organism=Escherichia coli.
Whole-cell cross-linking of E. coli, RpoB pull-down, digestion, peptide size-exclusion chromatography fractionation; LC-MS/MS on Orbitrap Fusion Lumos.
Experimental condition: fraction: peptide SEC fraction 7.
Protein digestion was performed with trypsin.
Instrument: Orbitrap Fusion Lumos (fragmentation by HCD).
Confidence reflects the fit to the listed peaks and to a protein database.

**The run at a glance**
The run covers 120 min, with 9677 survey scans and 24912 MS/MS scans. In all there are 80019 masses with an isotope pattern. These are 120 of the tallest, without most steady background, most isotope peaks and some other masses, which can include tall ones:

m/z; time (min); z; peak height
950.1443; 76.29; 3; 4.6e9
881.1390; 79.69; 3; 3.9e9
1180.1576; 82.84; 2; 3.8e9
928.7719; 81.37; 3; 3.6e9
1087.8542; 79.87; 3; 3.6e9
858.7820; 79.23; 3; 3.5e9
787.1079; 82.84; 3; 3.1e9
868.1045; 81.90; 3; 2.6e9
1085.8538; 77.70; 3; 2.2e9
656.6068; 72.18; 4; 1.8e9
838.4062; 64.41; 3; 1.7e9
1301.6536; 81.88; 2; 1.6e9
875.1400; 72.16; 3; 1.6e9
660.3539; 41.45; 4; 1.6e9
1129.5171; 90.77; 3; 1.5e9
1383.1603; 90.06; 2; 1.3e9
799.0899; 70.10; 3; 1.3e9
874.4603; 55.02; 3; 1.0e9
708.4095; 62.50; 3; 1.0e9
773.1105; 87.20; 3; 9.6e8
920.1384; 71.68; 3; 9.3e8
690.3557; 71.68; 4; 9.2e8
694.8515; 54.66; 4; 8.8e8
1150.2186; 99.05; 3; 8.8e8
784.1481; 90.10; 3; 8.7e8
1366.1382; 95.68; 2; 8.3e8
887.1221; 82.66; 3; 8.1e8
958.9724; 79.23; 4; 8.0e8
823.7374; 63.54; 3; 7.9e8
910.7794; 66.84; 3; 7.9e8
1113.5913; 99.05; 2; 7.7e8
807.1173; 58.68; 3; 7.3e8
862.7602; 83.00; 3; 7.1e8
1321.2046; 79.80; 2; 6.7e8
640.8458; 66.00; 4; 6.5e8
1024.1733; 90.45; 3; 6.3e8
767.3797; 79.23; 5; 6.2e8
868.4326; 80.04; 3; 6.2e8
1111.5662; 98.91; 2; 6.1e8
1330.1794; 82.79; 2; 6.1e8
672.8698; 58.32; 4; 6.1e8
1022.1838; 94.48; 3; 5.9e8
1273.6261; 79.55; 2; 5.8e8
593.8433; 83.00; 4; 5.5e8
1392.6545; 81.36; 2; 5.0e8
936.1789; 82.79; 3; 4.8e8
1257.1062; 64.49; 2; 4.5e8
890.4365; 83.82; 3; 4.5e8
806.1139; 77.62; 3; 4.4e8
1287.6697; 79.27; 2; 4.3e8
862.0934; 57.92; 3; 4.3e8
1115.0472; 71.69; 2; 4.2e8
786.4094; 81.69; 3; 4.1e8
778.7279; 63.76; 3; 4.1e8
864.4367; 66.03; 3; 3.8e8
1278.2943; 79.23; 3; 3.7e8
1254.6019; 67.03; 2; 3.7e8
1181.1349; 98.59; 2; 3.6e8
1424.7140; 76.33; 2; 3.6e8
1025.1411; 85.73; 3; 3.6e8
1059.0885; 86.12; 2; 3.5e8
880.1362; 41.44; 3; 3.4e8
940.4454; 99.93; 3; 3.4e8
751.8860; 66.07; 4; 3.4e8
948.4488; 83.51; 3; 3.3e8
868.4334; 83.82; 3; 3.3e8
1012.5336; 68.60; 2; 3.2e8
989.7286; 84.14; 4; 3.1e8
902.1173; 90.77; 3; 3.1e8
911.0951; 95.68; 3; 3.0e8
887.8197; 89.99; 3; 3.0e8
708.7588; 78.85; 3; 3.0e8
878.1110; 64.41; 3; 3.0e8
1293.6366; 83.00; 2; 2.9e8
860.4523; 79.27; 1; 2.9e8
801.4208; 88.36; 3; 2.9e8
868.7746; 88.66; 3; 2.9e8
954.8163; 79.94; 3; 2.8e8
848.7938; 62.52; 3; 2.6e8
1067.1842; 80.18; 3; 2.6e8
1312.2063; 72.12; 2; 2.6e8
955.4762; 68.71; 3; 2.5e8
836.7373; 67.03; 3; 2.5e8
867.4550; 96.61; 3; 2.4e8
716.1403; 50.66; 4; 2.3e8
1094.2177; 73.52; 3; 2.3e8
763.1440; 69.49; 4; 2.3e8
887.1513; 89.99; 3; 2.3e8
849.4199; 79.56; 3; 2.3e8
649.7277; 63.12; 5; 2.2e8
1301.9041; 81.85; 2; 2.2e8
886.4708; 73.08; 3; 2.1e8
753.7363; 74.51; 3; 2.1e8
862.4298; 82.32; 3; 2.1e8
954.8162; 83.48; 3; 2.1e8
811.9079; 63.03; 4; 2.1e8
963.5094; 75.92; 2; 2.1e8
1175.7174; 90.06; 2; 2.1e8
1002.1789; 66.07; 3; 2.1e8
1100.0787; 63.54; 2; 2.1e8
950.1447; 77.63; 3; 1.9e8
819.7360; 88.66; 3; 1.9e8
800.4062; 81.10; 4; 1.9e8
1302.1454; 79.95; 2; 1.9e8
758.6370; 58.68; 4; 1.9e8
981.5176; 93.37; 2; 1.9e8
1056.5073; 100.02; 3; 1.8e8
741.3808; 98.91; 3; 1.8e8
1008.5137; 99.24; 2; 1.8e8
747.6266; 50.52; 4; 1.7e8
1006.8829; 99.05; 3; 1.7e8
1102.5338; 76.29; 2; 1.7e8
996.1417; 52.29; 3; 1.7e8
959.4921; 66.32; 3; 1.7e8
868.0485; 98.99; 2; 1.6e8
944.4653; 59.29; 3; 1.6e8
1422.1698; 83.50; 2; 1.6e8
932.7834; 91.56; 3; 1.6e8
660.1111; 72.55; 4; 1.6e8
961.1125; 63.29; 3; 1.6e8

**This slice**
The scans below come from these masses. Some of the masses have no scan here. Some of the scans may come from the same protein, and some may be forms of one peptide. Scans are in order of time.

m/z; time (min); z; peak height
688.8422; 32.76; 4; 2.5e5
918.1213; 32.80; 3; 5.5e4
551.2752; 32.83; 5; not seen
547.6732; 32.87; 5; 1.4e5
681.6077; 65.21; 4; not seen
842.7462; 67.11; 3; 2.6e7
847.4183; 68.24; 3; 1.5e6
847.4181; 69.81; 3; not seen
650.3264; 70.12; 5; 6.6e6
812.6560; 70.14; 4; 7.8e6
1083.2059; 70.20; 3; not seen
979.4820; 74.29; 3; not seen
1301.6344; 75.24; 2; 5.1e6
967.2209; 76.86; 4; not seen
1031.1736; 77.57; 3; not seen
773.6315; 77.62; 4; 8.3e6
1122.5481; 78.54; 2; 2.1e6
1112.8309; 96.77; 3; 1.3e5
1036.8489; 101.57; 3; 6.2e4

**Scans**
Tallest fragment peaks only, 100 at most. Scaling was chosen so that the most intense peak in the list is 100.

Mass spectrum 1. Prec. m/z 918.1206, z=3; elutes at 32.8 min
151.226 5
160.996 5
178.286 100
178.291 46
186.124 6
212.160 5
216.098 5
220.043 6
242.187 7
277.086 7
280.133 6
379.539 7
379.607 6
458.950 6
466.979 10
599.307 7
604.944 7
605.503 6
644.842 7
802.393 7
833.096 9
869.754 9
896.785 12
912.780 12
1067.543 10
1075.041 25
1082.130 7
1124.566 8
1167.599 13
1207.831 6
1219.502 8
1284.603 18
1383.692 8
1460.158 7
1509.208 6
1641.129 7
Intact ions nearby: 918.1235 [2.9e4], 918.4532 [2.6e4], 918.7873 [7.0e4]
Best match: M[Oxidation]EAAGKPTDKPNLVC[Carbamidomethyl]GPVQIC[Carbamidomethyl]WHK
Confidence in the match: 0.90
Fragment assignments: b2 = 277.086, precursor-CH4SO+++ = 896.785, y8 = 1067.543, y18++ = 1075.041, y9 = 1124.566, y20++ = 1167.599, y10 = 1284.603

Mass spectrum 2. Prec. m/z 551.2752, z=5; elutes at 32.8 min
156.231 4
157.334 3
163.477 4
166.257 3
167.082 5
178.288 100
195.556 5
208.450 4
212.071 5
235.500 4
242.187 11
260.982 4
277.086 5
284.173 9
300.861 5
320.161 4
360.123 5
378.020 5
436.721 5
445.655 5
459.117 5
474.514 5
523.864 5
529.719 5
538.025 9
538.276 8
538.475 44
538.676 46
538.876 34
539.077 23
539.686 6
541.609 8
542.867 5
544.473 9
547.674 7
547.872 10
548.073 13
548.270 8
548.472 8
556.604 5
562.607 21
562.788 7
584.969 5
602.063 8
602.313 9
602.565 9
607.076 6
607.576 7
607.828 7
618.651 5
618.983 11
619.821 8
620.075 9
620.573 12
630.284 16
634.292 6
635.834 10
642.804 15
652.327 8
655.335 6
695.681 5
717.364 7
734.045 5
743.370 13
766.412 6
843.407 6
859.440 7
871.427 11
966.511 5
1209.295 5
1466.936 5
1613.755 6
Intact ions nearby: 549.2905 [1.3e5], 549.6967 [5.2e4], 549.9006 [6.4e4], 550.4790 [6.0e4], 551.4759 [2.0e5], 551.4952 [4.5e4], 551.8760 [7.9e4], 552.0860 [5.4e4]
Best match: M[Oxidation]EAAGKPTDKPNLVC[Carbamidomethyl]GPVQIC[Carbamidomethyl]WHK
Confidence in the match: 0.90
Fragment assignments: b2 = 277.086, y2 = 284.173, precursor-CH4SO^5 = 538.475, precursor-CH4SO^5 isotope = 538.676, precursor-CH4SO^5 2nd isotope = 538.876, precursor-CH4SO^5 3rd isotope = 539.077, precursor-H2O^5 = 547.674, precursor-NH3^5 = 547.872, precursor-NH3^5 isotope = 548.073, precursor-NH3^5 2nd isotope = 548.270, precursor-NH3^5 3rd isotope = 548.472, b16+++ = 562.607, y9++ = 562.788, y4 = 630.284, y10-NH3++ = 634.292, y10++ = 642.804, y5 = 743.370, b16++ = 843.407, y6 = 871.427

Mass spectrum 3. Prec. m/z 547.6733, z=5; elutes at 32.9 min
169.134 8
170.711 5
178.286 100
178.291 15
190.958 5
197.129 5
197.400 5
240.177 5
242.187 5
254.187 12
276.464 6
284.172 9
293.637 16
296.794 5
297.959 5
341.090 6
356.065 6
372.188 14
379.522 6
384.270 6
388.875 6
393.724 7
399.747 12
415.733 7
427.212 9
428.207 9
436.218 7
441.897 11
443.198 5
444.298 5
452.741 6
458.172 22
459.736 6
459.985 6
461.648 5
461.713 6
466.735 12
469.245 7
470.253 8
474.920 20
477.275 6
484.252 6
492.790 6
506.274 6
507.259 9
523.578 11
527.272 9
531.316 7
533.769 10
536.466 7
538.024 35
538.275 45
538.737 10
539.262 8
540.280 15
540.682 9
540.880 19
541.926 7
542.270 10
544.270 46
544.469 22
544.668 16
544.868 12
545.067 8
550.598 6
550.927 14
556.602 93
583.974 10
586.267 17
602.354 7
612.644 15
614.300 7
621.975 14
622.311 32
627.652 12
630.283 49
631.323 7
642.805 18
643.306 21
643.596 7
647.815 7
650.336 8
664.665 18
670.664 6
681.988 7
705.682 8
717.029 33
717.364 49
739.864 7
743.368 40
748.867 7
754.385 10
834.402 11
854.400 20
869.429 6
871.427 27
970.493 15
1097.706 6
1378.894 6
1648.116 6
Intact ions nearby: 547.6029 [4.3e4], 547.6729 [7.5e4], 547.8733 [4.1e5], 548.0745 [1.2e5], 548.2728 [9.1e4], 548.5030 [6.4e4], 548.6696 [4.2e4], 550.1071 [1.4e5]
Relative to scan 2, the neutral mass is about 18.01 Da lighter. The peaks in common include that scan's y2, y4, y5, y6 and y10++. Shifted by that mass, divided by the ion's charge: scan 2's b16++ to 834.402, b16+++ to 556.602.
Best match: M[Oxidation]E[Dehydrated]AAGKPTDKPNLVC[Carbamidomethyl]GPVQIC[Carbamidomethyl]WHK
Confidence in the match: 0.55
Could also be: M[Oxidation]EAAGKPTD[Dehydrated]KPNLVC[Carbamidomethyl]GPVQIC[Carbamidomethyl]WHK (0.10); M[Oxidation]EAAGKPT[Dehydrated]DKPNLVC[Carbamidomethyl]GPVQIC[Carbamidomethyl]WHK (0.10)
Same sequence; the site is what is uncertain.
Fragment assignments (top candidate): y2 = 284.172, b6++ = 293.637, y5++ = 372.188, y6++ = 436.218, b5 = 458.172, y3 = 470.253, b14+++ = 484.252, precursor-NH3^5 = 544.270, precursor-NH3^5 isotope = 544.469, precursor-NH3^5 2nd isotope = 544.668, precursor-NH3^5 3rd isotope = 544.868, b16+++ = 556.602, b6 = 586.267, b18+++ = 621.975, y4 = 630.283, y10++ = 642.805, y10++ isotope = 643.306, b19+++ = 664.665, y18+++ = 717.029, b14-NH3++ = 717.364, y5 = 743.368, b16++ = 834.402, y6-NH3 = 854.400, y6 = 871.427, y7 = 970.493

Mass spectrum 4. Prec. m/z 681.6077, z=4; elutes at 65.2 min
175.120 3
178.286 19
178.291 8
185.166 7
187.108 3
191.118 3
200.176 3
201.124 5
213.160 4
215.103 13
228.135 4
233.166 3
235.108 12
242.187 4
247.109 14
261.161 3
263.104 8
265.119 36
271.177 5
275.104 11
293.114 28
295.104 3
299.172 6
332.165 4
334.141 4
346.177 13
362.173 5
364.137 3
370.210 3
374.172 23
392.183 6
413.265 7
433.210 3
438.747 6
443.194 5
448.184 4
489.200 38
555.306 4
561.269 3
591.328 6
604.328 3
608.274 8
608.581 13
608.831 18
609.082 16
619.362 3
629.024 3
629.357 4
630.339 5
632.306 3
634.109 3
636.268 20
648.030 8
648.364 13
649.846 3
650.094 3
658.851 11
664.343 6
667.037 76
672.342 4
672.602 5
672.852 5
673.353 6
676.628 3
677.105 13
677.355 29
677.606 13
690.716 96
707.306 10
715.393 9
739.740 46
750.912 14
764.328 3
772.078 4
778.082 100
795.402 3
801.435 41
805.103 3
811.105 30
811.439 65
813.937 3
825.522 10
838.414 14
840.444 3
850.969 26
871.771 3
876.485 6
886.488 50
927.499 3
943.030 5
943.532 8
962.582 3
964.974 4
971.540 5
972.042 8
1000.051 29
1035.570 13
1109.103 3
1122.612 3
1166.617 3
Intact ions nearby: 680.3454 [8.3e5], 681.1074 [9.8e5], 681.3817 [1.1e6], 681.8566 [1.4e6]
Best match: EYVDFAGGIAVTALGHC[Carbamidomethyl]HPALVNALK
Confidence in the match: 0.99
Fragment assignments: internal-LV-CO = 185.166, internal-VD-CO = 187.108, internal-VT = 201.124, internal-LV = 213.160, internal-VD = 215.103, internal-GGI = 228.135, internal-DF-CO = 235.108, y2-H2O = 242.187, internal-DF = 263.104, a2 = 265.119, b2-H2O = 275.104, b2 = 293.114, internal-NAL = 299.172, internal-DFA = 334.141, internal-VDF = 362.173, b3-H2O = 374.172, b3 = 392.183, y8++ = 413.265, internal-VDFA = 433.210, b4-H2O = 489.200, y17+++ = 591.328, y24++++ = 608.581, y24++++ isotope = 608.831, y24++++ 2nd isotope = 609.082, y18+++ = 629.024, y18+++ isotope = 629.357, y11++ = 630.339, b5-H2O = 636.268, y19+++ = 648.030, y19+++ isotope = 648.364, y12++ = 658.851, y20+++ = 667.037, precursor-H2O++++ = 677.105, precursor-NH3++++ = 677.355, precursor-NH3++++ isotope = 677.606, y21+++ = 690.716, b6-H2O = 707.306, y13++ = 715.393, y22+++ = 739.740, y14++ = 750.912, b7-H2O = 764.328, y23+++ = 778.082, y15++ = 801.435, y24+++ = 811.105, y24+++ isotope = 811.439, y8 = 825.522, y16++ = 850.969, y17++ = 886.488, y18++ = 943.030, y18++ isotope = 943.532, y9 = 962.582, y19++ = 971.540, y19++ isotope = 972.042, y20++ = 1000.051, y21++ = 1035.570, y22++ = 1109.103, y10 = 1122.612, y23++ = 1166.617

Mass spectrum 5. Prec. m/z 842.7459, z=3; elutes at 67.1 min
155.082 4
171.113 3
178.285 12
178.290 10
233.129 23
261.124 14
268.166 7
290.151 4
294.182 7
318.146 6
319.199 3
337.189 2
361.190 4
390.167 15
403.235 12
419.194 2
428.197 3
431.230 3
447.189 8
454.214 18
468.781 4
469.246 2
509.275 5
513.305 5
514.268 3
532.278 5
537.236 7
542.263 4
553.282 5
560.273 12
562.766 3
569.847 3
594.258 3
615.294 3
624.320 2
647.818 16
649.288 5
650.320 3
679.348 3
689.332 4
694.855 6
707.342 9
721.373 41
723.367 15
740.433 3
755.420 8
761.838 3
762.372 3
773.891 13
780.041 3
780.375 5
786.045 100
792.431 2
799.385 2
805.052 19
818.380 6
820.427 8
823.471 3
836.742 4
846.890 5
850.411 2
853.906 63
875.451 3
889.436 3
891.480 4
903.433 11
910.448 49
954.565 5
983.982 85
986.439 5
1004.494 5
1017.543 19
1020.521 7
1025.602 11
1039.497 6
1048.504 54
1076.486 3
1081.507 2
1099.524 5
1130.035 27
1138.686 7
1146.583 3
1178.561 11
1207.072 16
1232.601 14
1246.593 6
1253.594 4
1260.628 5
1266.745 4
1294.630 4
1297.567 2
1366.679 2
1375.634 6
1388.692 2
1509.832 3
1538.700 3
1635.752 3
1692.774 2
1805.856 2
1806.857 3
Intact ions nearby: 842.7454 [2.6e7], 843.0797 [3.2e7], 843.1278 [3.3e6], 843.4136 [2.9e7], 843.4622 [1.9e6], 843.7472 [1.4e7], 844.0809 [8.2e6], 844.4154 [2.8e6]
Best match: LGPYEFIC[Carbamidomethyl]TGRPDEGIPAVC[Carbamidomethyl]FK
Confidence in the match: 0.99
Fragment assignments: internal-GP = 155.082, b2 = 171.113, internal-PY-CO = 233.129, internal-PY = 261.124, b3 = 268.166, y2 = 294.182, internal-GPY = 318.146, y6++ = 361.190, internal-PYE = 390.167, a4 = 403.235, internal-PAVC[Carbamidomethyl] = 428.197, b4 = 431.230, internal-GPYE = 447.189, y3 = 454.214, a5 = 532.278, internal-PYEF = 537.236, b5-H2O = 542.263, y4 = 553.282, b5 = 560.273, y5 = 624.320, b11++ = 647.818, internal-PYEFI = 650.320, a6 = 679.348, b6-H2O = 689.332, y12++ = 694.855, b6 = 707.342, y6 = 721.373, y13++ = 723.367, y14++ = 773.891, y20+++ = 786.045, a7 = 792.431, y21+++ = 805.052, b14++ = 818.380, b7 = 820.427, precursor-H2O+++ = 836.742, b15++ = 846.890, y15++ = 853.906, y8 = 891.480, b16++ = 903.433, y16++ = 910.448, y17++ = 983.982, y9 = 1020.521, y18-H2O++ = 1039.497, y18++ = 1048.504, b9 = 1081.507, y19++ = 1130.035, y20++ = 1178.561, y21++ = 1207.072, y11 = 1232.601, b11 = 1294.630, y12 = 1388.692, b14 = 1635.752, b15 = 1692.774, b16 = 1805.856, b16 isotope = 1806.857

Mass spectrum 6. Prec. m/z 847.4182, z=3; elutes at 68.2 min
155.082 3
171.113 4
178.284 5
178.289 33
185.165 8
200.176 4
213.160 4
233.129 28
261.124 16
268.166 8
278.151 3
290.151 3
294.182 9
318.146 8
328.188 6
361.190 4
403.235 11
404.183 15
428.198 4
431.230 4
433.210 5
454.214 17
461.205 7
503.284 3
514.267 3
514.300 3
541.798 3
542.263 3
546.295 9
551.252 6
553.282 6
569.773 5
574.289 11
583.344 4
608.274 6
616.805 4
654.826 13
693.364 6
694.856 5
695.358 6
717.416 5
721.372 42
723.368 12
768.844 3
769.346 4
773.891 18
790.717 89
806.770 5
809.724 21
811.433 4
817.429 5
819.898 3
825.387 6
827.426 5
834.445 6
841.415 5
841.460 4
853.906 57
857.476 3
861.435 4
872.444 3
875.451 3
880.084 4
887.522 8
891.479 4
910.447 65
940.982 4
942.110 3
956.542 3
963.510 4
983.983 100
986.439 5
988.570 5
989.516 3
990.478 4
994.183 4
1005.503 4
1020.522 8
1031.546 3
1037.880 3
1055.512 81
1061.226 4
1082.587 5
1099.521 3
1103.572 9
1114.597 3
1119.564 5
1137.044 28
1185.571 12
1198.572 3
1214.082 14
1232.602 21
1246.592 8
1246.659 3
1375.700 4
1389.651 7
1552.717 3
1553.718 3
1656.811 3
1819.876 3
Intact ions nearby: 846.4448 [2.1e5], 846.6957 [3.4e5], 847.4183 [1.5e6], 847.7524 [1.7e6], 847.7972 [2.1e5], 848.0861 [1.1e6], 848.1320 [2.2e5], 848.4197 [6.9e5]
Compared with scan 5, the neutral mass is about 14.02 Da heavier. Recurring here: that scan's y6++, y8, y9, y11, y12++, y13++, y14++ and y17++. Moved by the same mass, divided by the ion's charge: that scan's b5 to 574.289, b7 to 834.445, b11++ to 654.826, b14++ to 825.387, b15++ to 853.906.
Best match: LGPYE[Methyl]FIC[Carbamidomethyl]TGRPDEGIPAVC[Carbamidomethyl]FK
Confidence in the match: 0.90
Fragment assignments: internal-GP = 155.082, b2 = 171.113, internal-PY-CO = 233.129, internal-PY = 261.124, b3 = 268.166, y2 = 294.182, internal-GPY = 318.146, y6++ = 361.190, a4 = 403.235, internal-PYE[Methyl] = 404.183, internal-PAVC[Carbamidomethyl] = 428.198, b4 = 431.230, y3 = 454.214, internal-GPYE[Methyl] = 461.205, a5 = 546.295, internal-PYE[Methyl]F = 551.252, y4 = 553.282, b5 = 574.289, y11++ = 616.805, b11++ = 654.826, y12++ = 694.856, y12++ isotope = 695.358, y6 = 721.372, y13++ = 723.368, y14++ = 773.891, y20+++ = 790.717, y21+++ = 809.724, y7-NH3 = 817.429, b14++ = 825.387, b7 = 834.445, precursor-H2O+++ = 841.415, b15++ = 853.906, y8 = 891.479, b16++ = 910.447, y17++ = 983.983, y9 = 1020.522, y18++ = 1055.512, y19++ = 1137.044, y20++ = 1185.571, y21++ = 1214.082, y11 = 1232.602, b16 = 1819.876

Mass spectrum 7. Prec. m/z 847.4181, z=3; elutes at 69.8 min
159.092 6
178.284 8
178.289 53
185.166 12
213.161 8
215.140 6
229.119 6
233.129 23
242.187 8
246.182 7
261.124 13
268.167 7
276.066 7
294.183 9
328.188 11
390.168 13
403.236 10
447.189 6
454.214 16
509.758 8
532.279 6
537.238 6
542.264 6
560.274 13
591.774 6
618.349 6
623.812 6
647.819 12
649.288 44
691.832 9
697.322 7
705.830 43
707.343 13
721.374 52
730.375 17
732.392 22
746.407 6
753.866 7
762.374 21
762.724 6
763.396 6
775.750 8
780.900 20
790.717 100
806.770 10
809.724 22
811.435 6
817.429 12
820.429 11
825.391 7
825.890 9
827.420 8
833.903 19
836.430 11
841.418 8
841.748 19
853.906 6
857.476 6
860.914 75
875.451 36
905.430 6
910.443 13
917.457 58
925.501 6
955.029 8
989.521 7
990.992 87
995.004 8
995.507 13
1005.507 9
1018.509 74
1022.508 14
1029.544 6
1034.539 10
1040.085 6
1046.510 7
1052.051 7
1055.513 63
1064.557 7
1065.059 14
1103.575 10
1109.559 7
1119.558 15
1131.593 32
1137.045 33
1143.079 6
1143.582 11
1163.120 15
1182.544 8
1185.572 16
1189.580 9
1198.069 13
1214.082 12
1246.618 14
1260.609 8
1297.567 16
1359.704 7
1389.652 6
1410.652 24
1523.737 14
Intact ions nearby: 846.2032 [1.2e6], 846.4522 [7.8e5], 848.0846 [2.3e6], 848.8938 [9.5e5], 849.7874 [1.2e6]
Same precursor as scan 6, but 2 min later. A modification may sit on another residue here, which would move the fragments between the two sites. The peaks in common include that scan's y3, y6, y18++, y19++, y20++, y20+++, y21++ and y21+++.
Best match: LGPYEFIC[Carbamidomethyl]TGRPDE[Methyl]GIPAVC[Carbamidomethyl]FK
Confidence in the match: 0.90
Fragment assignments: b3 = 268.167, y2 = 294.183, internal-PYE = 390.168, internal-GPYE = 447.189, y3 = 454.214, a5 = 532.279, internal-PYEF = 537.238, b5-H2O = 542.264, b5 = 560.274, y11++ = 623.812, b11++ = 647.819, b6 = 707.343, y6 = 721.374, y13++ = 730.375, b13++ = 753.866, y14++ = 780.900, y20+++ = 790.717, y21+++ = 809.724, y7-NH3 = 817.429, b7 = 820.429, b14++ = 825.391, b14++ isotope = 825.890, precursor-H2O+++ = 841.418, precursor-NH3+++ = 841.748, b15++ = 853.906, y15++ = 860.914, b16++ = 910.443, y16++ = 917.457, y17++ = 990.992, y9 = 1034.539, y18-H2O++ = 1046.510, y18++ = 1055.513, y19++ = 1137.045, y20++ = 1185.572, y21++ = 1214.082, y11 = 1246.618

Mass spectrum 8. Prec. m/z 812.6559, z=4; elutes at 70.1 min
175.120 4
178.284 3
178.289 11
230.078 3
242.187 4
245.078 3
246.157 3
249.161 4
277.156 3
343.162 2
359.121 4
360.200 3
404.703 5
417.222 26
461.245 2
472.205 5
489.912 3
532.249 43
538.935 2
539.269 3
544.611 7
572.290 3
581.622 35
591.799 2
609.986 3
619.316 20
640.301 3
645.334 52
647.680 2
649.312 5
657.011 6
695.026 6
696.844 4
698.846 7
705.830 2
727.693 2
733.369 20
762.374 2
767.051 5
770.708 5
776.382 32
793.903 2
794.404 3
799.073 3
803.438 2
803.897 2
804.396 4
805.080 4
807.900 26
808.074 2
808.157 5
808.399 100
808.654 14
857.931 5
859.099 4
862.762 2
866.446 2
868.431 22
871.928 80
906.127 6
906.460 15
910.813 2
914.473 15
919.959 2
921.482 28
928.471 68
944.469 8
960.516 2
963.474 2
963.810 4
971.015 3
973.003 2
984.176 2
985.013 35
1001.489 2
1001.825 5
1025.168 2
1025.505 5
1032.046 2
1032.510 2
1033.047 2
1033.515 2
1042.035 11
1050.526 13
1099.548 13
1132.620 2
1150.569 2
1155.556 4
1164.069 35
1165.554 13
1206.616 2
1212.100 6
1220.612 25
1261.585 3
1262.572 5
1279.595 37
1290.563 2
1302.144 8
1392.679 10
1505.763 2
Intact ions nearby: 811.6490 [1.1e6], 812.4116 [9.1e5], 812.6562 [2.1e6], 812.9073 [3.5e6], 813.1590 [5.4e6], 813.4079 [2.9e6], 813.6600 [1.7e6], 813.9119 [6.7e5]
Best match: RFPLHEMRDDVAFQIINDELYLDGNAR
Confidence in the match: 0.99
Fragment assignments: y1 = 175.120, internal-ND = 230.078, internal-DE = 245.078, y2 = 246.157, internal-LY-CO = 249.161, internal-LY = 277.156, internal-IND = 343.162, internal-NDE = 359.121, y3 = 360.200, y7++ = 404.703, y4 = 417.222, y8++ = 461.245, internal-INDE = 472.205, b12+++ = 489.912, y5 = 532.249, b13+++ = 538.935, b13+++ isotope = 539.269, b14+++ = 581.622, b9++ = 591.799, b15+++ = 619.316, y11++ = 640.301, y6 = 645.334, b10++ = 649.312, b16+++ = 657.011, b17+++ = 695.026, y12++ = 696.844, b11++ = 698.846, b18+++ = 733.369, b19+++ = 776.382, b13++ = 807.900, precursor-H2O++++ = 808.157, y7 = 808.399, b21+++ = 868.431, b14++ = 871.928, b22+++ = 906.127, b22+++ isotope = 906.460, b15-NH3++ = 919.959, y8 = 921.482, b15++ = 928.471, b23+++ = 944.469, b24+++ = 963.474, b24+++ isotope = 963.810, b16++ = 985.013, b25+++ = 1001.489, b25+++ isotope = 1001.825, b26+++ = 1025.168, b26+++ isotope = 1025.505, y9-H2O = 1032.510, y18++ = 1033.515, b17++ = 1042.035, y9 = 1050.526, b18++ = 1099.548, b19-NH3++ = 1155.556, b19++ = 1164.069, y10 = 1165.554, b20-NH3++ = 1212.100, b20++ = 1220.612, y11-H2O = 1261.585, y11-NH3 = 1262.572, y11 = 1279.595, b21++ = 1302.144, y12 = 1392.679, y13 = 1505.763

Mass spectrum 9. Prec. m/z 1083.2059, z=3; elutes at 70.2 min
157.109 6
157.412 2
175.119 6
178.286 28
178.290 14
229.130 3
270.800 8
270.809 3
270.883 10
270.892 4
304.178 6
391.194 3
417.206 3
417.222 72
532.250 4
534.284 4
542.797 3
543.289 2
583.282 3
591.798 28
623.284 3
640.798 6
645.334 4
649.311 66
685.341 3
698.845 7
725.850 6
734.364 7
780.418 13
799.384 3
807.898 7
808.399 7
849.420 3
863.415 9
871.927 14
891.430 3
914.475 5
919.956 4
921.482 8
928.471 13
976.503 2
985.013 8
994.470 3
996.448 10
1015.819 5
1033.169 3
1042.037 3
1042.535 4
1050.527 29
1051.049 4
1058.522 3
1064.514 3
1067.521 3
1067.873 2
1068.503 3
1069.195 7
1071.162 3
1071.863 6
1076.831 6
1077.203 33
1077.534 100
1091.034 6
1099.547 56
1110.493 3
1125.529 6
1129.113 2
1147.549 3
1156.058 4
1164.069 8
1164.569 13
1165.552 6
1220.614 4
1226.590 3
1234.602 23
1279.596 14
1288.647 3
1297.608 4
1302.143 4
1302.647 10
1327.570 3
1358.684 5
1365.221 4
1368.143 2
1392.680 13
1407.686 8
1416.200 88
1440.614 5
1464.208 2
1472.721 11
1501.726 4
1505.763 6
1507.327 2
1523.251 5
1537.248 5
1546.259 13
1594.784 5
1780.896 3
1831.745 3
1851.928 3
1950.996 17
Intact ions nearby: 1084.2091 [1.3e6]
The same neutral mass as scan 8, in a different charge state and at about the same time. Recurring here: scan 8's y6, y7, y8, y9, y10, y11, y12 and y13.
Best match: RFPLHEMRDDVAFQIINDELYLDGNAR
Confidence in the match: 0.99
Fragment assignments: y1-H2O = 157.109, y1 = 175.119, y2-NH3 = 229.130, b2 = 304.178, y4 = 417.222, y5 = 532.250, b8++ = 534.284, y10++ = 583.282, b9++ = 591.798, b10-NH3++ = 640.798, y6 = 645.334, b10++ = 649.311, b11++ = 698.845, b12-NH3++ = 725.850, b12++ = 734.364, b6 = 780.418, b13-NH3++ = 799.384, b13++ = 807.898, y7 = 808.399, b14-NH3++ = 863.415, b14++ = 871.927, b15-NH3++ = 919.956, y8 = 921.482, b15++ = 928.471, b16-NH3++ = 976.503, b16++ = 985.013, b17++ = 1042.037, b17++ isotope = 1042.535, y9 = 1050.527, precursor-H2O+++ = 1077.203, precursor-NH3+++ = 1077.534, y19++ = 1091.034, b18++ = 1099.547, y10-H2O = 1147.549, b19++ = 1164.069, b9-H2O = 1164.569, y10 = 1165.552, b20++ = 1220.614, y21++ = 1234.602, y11 = 1279.596, b10 = 1297.608, b21++ = 1302.143, b21++ isotope = 1302.647, b22++ = 1358.684, y12 = 1392.680, b23-NH3++ = 1407.686, b23++ = 1416.200, y25-NH3++ = 1464.208, y25++ = 1472.721, b25++ = 1501.726, y13 = 1505.763, b26++ = 1537.248, y26++ = 1546.259, y15 = 1780.896, y16 = 1851.928, y17 = 1950.996

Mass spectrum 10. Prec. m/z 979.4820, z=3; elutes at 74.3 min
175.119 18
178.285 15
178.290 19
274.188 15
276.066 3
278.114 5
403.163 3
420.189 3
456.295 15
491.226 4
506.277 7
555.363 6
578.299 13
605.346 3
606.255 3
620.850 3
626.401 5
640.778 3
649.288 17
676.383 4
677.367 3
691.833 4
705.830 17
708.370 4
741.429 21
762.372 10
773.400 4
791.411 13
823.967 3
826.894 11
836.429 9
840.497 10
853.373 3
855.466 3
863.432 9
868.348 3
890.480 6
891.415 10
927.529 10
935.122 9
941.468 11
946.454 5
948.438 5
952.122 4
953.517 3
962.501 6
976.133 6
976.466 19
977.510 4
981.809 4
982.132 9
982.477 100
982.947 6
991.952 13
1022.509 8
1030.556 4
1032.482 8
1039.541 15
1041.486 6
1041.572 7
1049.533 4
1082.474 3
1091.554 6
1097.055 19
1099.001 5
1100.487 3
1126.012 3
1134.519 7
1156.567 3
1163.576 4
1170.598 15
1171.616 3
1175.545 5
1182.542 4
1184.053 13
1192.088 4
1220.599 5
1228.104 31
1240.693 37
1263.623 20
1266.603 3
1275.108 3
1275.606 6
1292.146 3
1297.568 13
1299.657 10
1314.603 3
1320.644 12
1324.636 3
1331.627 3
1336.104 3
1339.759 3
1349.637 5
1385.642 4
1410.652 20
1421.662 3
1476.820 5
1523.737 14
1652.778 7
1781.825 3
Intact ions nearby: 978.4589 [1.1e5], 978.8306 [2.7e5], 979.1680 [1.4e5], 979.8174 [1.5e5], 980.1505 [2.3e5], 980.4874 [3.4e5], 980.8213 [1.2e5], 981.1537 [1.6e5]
Best match: unidentified

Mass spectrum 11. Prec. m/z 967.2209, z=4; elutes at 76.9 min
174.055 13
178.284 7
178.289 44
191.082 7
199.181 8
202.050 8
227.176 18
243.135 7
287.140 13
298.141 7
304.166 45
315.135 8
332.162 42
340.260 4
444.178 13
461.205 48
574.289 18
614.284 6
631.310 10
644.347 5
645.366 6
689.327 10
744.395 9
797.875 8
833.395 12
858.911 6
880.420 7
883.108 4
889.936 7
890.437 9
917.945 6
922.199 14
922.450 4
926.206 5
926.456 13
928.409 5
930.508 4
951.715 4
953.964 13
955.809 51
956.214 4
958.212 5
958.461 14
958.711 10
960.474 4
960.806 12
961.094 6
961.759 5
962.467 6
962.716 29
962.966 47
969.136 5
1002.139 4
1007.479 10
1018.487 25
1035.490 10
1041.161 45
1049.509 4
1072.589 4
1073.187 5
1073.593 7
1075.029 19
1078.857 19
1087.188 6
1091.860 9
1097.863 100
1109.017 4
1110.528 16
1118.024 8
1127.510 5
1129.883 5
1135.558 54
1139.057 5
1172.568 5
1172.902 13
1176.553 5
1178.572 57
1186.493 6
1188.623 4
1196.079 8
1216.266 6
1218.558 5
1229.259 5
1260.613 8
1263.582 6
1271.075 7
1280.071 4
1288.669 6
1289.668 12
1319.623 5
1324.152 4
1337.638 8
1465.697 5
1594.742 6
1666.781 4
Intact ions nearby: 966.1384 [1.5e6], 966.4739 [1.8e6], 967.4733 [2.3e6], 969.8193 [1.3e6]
Best match: no confident match

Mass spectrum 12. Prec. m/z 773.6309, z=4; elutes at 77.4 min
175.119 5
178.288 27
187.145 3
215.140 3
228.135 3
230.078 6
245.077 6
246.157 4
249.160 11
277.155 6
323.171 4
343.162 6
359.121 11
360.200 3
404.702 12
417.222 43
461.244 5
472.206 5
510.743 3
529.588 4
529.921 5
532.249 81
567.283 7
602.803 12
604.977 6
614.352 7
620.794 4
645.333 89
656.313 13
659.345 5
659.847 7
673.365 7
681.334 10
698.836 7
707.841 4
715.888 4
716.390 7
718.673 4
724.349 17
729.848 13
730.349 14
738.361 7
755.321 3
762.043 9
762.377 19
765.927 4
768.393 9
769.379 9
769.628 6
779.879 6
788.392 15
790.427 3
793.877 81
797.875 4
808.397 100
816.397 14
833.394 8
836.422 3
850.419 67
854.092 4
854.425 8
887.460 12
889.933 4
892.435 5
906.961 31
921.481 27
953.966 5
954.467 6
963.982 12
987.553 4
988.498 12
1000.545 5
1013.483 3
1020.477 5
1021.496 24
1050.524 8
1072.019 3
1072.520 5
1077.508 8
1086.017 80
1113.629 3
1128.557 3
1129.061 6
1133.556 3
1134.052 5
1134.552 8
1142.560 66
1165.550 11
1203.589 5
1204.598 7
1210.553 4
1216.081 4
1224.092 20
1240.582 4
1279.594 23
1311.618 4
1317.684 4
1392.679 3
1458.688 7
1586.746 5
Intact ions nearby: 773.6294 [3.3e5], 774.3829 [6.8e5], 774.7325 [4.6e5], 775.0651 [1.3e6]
Against scan 8, this peptide measures about 156.10 Da lighter. Shared peaks include that scan's y7, y7++, y8, y8++, y9, y10, y11 and y12. Shifted by that mass, divided by the ion's charge: that scan's b11++ to 620.794 (b10++ here), b13++ to 729.848 (b12++ here), b14++ to 793.877 (b13++ here), b14+++ to 529.588 (b13+++ here), b15++ to 850.419 (b14++ here).
Best match: FPLHEMRDDVAFQIINDELYLDGNAR
Confidence in the match: 0.99
Fragment assignments: y1 = 175.119, internal-IN = 228.135, internal-ND = 230.078, internal-DE = 245.077, y2 = 246.157, internal-LY-CO = 249.160, internal-LY = 277.155, y6++ = 323.171, internal-IND = 343.162, internal-NDE = 359.121, y3 = 360.200, y7++ = 404.702, y4 = 417.222, y8++ = 461.244, internal-INDE = 472.206, b13+++ = 529.588, b13+++ isotope = 529.921, y5 = 532.249, b14+++ = 567.283, b15+++ = 604.977, b10++ = 620.794, y6 = 645.333, b11++ = 656.313, b17+++ = 681.334, b18+++ = 724.349, b12++ = 729.848, b12++ isotope = 730.349, b19+++ = 762.043, b19+++ isotope = 762.377, precursor-NH3++++ = 769.379, precursor-NH3++++ isotope = 769.628, b13++ = 793.877, y7 = 808.397, b20+++ = 816.397, b14++ = 850.419, b21+++ = 854.092, b21+++ isotope = 854.425, b22+++ = 892.435, b15++ = 906.961, y8 = 921.481, b16++ = 963.982, b17++ = 1021.496, y9 = 1050.524, b18-NH3++ = 1077.508, b18++ = 1086.017, b19-H2O++ = 1133.556, b19-NH3++ = 1134.052, b19-NH3++ isotope = 1134.552, b19++ = 1142.560, y10 = 1165.550, b20++ = 1224.092, b10 = 1240.582, y11 = 1279.594, b11 = 1311.618, y12 = 1392.679, b12 = 1458.688, b13 = 1586.746
Looks chimeric with: TLNAEIVFVMSQGTDTPEQLK, charge 3, m/z 774.40; its peaks: b2 = 215.140, y5 = 614.352, b9 = 987.553, y9 = 988.498, y11 = 1203.589

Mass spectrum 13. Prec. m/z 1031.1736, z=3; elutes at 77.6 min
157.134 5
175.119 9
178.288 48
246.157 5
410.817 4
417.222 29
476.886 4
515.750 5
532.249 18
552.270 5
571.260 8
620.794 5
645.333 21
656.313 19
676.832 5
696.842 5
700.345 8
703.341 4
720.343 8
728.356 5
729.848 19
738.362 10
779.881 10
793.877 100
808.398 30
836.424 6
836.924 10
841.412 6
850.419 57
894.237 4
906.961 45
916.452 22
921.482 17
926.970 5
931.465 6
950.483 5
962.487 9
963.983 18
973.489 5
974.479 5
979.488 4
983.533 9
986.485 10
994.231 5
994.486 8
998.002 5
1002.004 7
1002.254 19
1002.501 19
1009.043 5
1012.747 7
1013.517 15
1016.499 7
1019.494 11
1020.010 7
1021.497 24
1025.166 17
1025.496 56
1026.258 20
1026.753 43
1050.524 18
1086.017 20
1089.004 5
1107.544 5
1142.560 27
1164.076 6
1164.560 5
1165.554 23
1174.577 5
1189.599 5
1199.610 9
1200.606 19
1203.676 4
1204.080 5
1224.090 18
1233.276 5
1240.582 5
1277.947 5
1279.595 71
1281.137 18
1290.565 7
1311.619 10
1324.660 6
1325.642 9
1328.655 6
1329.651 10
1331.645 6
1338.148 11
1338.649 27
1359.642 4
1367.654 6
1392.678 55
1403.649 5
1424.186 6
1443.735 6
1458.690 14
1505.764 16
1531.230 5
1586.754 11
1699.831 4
The same neutral mass as scan 12, at another charge and at about the same time. The peaks in common include that scan's y5, y6, y7, y8, y9, y10, y11 and y12.
Best match: FPLHEMRDDVAFQIINDELYLDGNAR
Confidence in the match: 0.99
Fragment assignments: y1 = 175.119, y2 = 246.157, y4 = 417.222, y5 = 532.249, b9++ = 571.260, b10++ = 620.794, y6 = 645.333, b11++ = 656.313, y12++ = 696.842, b12++ = 729.848, b13++ = 793.877, y7 = 808.398, b14-H2O++ = 841.412, b14++ = 850.419, b15++ = 906.961, y8 = 921.482, b16++ = 963.983, b17++ = 1021.497, precursor-H2O+++ = 1025.166, precursor-NH3+++ = 1025.496, y9 = 1050.524, b18++ = 1086.017, b19++ = 1142.560, y10 = 1165.554, b20++ = 1224.090, b10 = 1240.582, y11 = 1279.595, b11 = 1311.619, b22++ = 1338.148, b22++ isotope = 1338.649, y23++ = 1367.654, y12 = 1392.678, y24++ = 1424.186, b12 = 1458.690, y13 = 1505.764, b13 = 1586.754, b14 = 1699.831

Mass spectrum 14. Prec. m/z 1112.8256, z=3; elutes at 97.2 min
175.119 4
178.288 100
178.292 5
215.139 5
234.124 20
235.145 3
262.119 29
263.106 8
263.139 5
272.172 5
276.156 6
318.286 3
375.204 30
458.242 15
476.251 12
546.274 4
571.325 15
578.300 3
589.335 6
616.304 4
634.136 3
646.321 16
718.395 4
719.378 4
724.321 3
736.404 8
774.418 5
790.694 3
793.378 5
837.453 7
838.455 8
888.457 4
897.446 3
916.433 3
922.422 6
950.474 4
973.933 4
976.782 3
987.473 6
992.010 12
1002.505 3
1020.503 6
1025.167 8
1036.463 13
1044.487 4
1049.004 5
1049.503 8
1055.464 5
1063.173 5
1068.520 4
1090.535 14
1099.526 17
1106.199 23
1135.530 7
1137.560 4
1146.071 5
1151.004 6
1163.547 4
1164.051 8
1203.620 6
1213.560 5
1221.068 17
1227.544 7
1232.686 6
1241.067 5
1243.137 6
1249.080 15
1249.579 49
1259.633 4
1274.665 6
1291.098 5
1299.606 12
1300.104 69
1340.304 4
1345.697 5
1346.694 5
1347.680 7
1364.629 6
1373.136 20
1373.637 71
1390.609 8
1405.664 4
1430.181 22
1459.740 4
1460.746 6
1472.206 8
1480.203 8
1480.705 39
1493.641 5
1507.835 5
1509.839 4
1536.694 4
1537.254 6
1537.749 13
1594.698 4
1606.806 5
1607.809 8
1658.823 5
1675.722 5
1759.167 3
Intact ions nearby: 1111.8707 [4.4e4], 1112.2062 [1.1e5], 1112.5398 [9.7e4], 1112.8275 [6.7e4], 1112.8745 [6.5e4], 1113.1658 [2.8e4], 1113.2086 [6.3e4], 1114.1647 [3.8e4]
Best match: VYITGGGC[Carbamidomethyl]SGFQYGFTFDDQVNEGDMTIEK selected as M+1
Confidence in the match: 0.90
Fragment assignments: a2 = 235.145, b2 = 263.139, y2 = 276.156, y7 = 793.378, y8 = 922.422, y9 = 1036.463, y10 = 1135.530, b12 = 1227.544, b13 = 1390.609, y13 = 1493.641, b15 = 1594.698

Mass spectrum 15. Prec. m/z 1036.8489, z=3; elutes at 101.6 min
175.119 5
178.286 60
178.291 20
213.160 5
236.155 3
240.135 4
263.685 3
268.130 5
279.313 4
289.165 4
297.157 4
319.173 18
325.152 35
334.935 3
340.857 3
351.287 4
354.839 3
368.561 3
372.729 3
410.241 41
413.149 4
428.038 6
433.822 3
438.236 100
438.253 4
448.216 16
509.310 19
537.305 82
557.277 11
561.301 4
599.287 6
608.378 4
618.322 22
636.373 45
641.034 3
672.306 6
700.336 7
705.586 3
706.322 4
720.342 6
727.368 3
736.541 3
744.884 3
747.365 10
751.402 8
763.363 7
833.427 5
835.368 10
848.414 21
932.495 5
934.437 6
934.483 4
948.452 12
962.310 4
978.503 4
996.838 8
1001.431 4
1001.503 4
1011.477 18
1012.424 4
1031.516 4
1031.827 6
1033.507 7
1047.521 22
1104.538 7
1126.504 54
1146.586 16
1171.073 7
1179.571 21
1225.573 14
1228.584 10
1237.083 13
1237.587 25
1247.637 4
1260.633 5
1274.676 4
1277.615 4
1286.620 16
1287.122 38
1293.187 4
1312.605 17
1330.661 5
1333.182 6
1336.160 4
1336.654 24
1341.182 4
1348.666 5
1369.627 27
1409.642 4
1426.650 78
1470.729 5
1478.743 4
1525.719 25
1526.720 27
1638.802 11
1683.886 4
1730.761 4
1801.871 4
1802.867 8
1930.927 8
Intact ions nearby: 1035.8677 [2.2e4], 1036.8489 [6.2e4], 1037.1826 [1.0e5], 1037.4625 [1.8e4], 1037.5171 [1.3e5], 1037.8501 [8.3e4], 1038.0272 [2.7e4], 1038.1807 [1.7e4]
Best match: [Gln->pyro-Glu]-QGVGLVVDPMSLQYLVGGSVDYTEGLEGSR
Confidence in the match: 0.99
Fragment assignments: y1 = 175.119, internal-LV = 213.160, a3 = 240.135, b3 = 268.130, a4 = 297.157, y3 = 319.173, b4 = 325.152, a5 = 410.241, b5 = 438.236, y4 = 448.216, a6 = 509.310, b6 = 537.305, internal-PMSLQ = 557.277, y5 = 561.301, a7 = 608.378, y6 = 618.322, b7 = 636.373, internal-PMSLQY = 720.342, y7 = 747.365, b8 = 751.402, y15++ = 763.363, y8 = 848.414, y9 = 1011.477, y10 = 1126.504, y22++ = 1179.571, y11 = 1225.573, y23++ = 1237.083, y23++ isotope = 1237.587, y24-H2O++ = 1277.615, y24++ = 1286.620, y24++ isotope = 1287.122, y12 = 1312.605, y25++ = 1336.160, y13 = 1369.627, y14 = 1426.650, b14 = 1470.729, y15 = 1525.719, y15 isotope = 1526.720, y16 = 1638.802, y17 = 1801.871, y17 isotope = 1802.867

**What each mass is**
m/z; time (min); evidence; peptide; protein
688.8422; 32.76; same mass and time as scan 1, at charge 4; M[Oxidation]EAAGKPTDKPNLVC[Carbamidomethyl]GPVQIC[Carbamidomethyl]WHK; gadA (or a close relative)
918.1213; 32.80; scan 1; M[Oxidation]EAAGKPTDKPNLVC[Carbamidomethyl]GPVQIC[Carbamidomethyl]WHK; gadA (or a close relative)
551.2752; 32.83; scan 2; M[Oxidation]EAAGKPTDKPNLVC[Carbamidomethyl]GPVQIC[Carbamidomethyl]WHK; gadA (or a close relative)
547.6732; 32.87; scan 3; M[Oxidation]E[Dehydrated]AAGKPTDKPNLVC[Carbamidomethyl]GPVQIC[Carbamidomethyl]WHK (uncertain); gadA (or a close relative), if the peptide is right
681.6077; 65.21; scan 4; EYVDFAGGIAVTALGHC[Carbamidomethyl]HPALVNALK; argD
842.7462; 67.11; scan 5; LGPYEFIC[Carbamidomethyl]TGRPDEGIPAVC[Carbamidomethyl]FK; gadA (or a close relative)
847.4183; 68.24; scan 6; LGPYE[Methyl]FIC[Carbamidomethyl]TGRPDEGIPAVC[Carbamidomethyl]FK; gadA (or a close relative)
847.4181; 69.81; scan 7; LGPYEFIC[Carbamidomethyl]TGRPDE[Methyl]GIPAVC[Carbamidomethyl]FK; gadA (or a close relative)
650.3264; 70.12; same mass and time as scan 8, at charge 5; RFPLHEMRDDVAFQIINDELYLDGNAR; gadA (or a close relative)
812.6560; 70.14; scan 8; RFPLHEMRDDVAFQIINDELYLDGNAR; gadA (or a close relative)
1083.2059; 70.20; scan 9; RFPLHEMRDDVAFQIINDELYLDGNAR; gadA (or a close relative)
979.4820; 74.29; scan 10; unknown; -
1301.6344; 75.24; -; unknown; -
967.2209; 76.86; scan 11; unknown; -
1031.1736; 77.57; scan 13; FPLHEMRDDVAFQIINDELYLDGNAR; gadA (or a close relative)
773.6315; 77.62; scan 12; FPLHEMRDDVAFQIINDELYLDGNAR; gadA (or a close relative)
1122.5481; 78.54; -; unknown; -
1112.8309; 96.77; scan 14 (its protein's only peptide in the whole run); VYITGGGC[Carbamidomethyl]SGFQYGFTFDDQVNEGDMTIEK selected as M+1; erpA (rests on one peptide)
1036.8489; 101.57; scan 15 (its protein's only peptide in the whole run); [Gln->pyro-Glu]-QGVGLVVDPMSLQYLVGGSVDYTEGLEGSR; erpA (rests on one peptide)

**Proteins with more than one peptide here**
- Scans 1, 2, 5, 6, 7, 8, 9, 12 and 13: 4 peptides of Glutamate decarboxylase alpha (gadA, P58228). These scans cover residues 31-57, 145-168 and 360-381 of its 466 residues. Each could also come from a close relative. Scan 3 may belong here too.
- Scans 14 and 15: 2 peptides of Iron-sulfur cluster insertion protein ErpA (erpA, P0ACC5). These scans cover residues 35-94 of its 114 residues.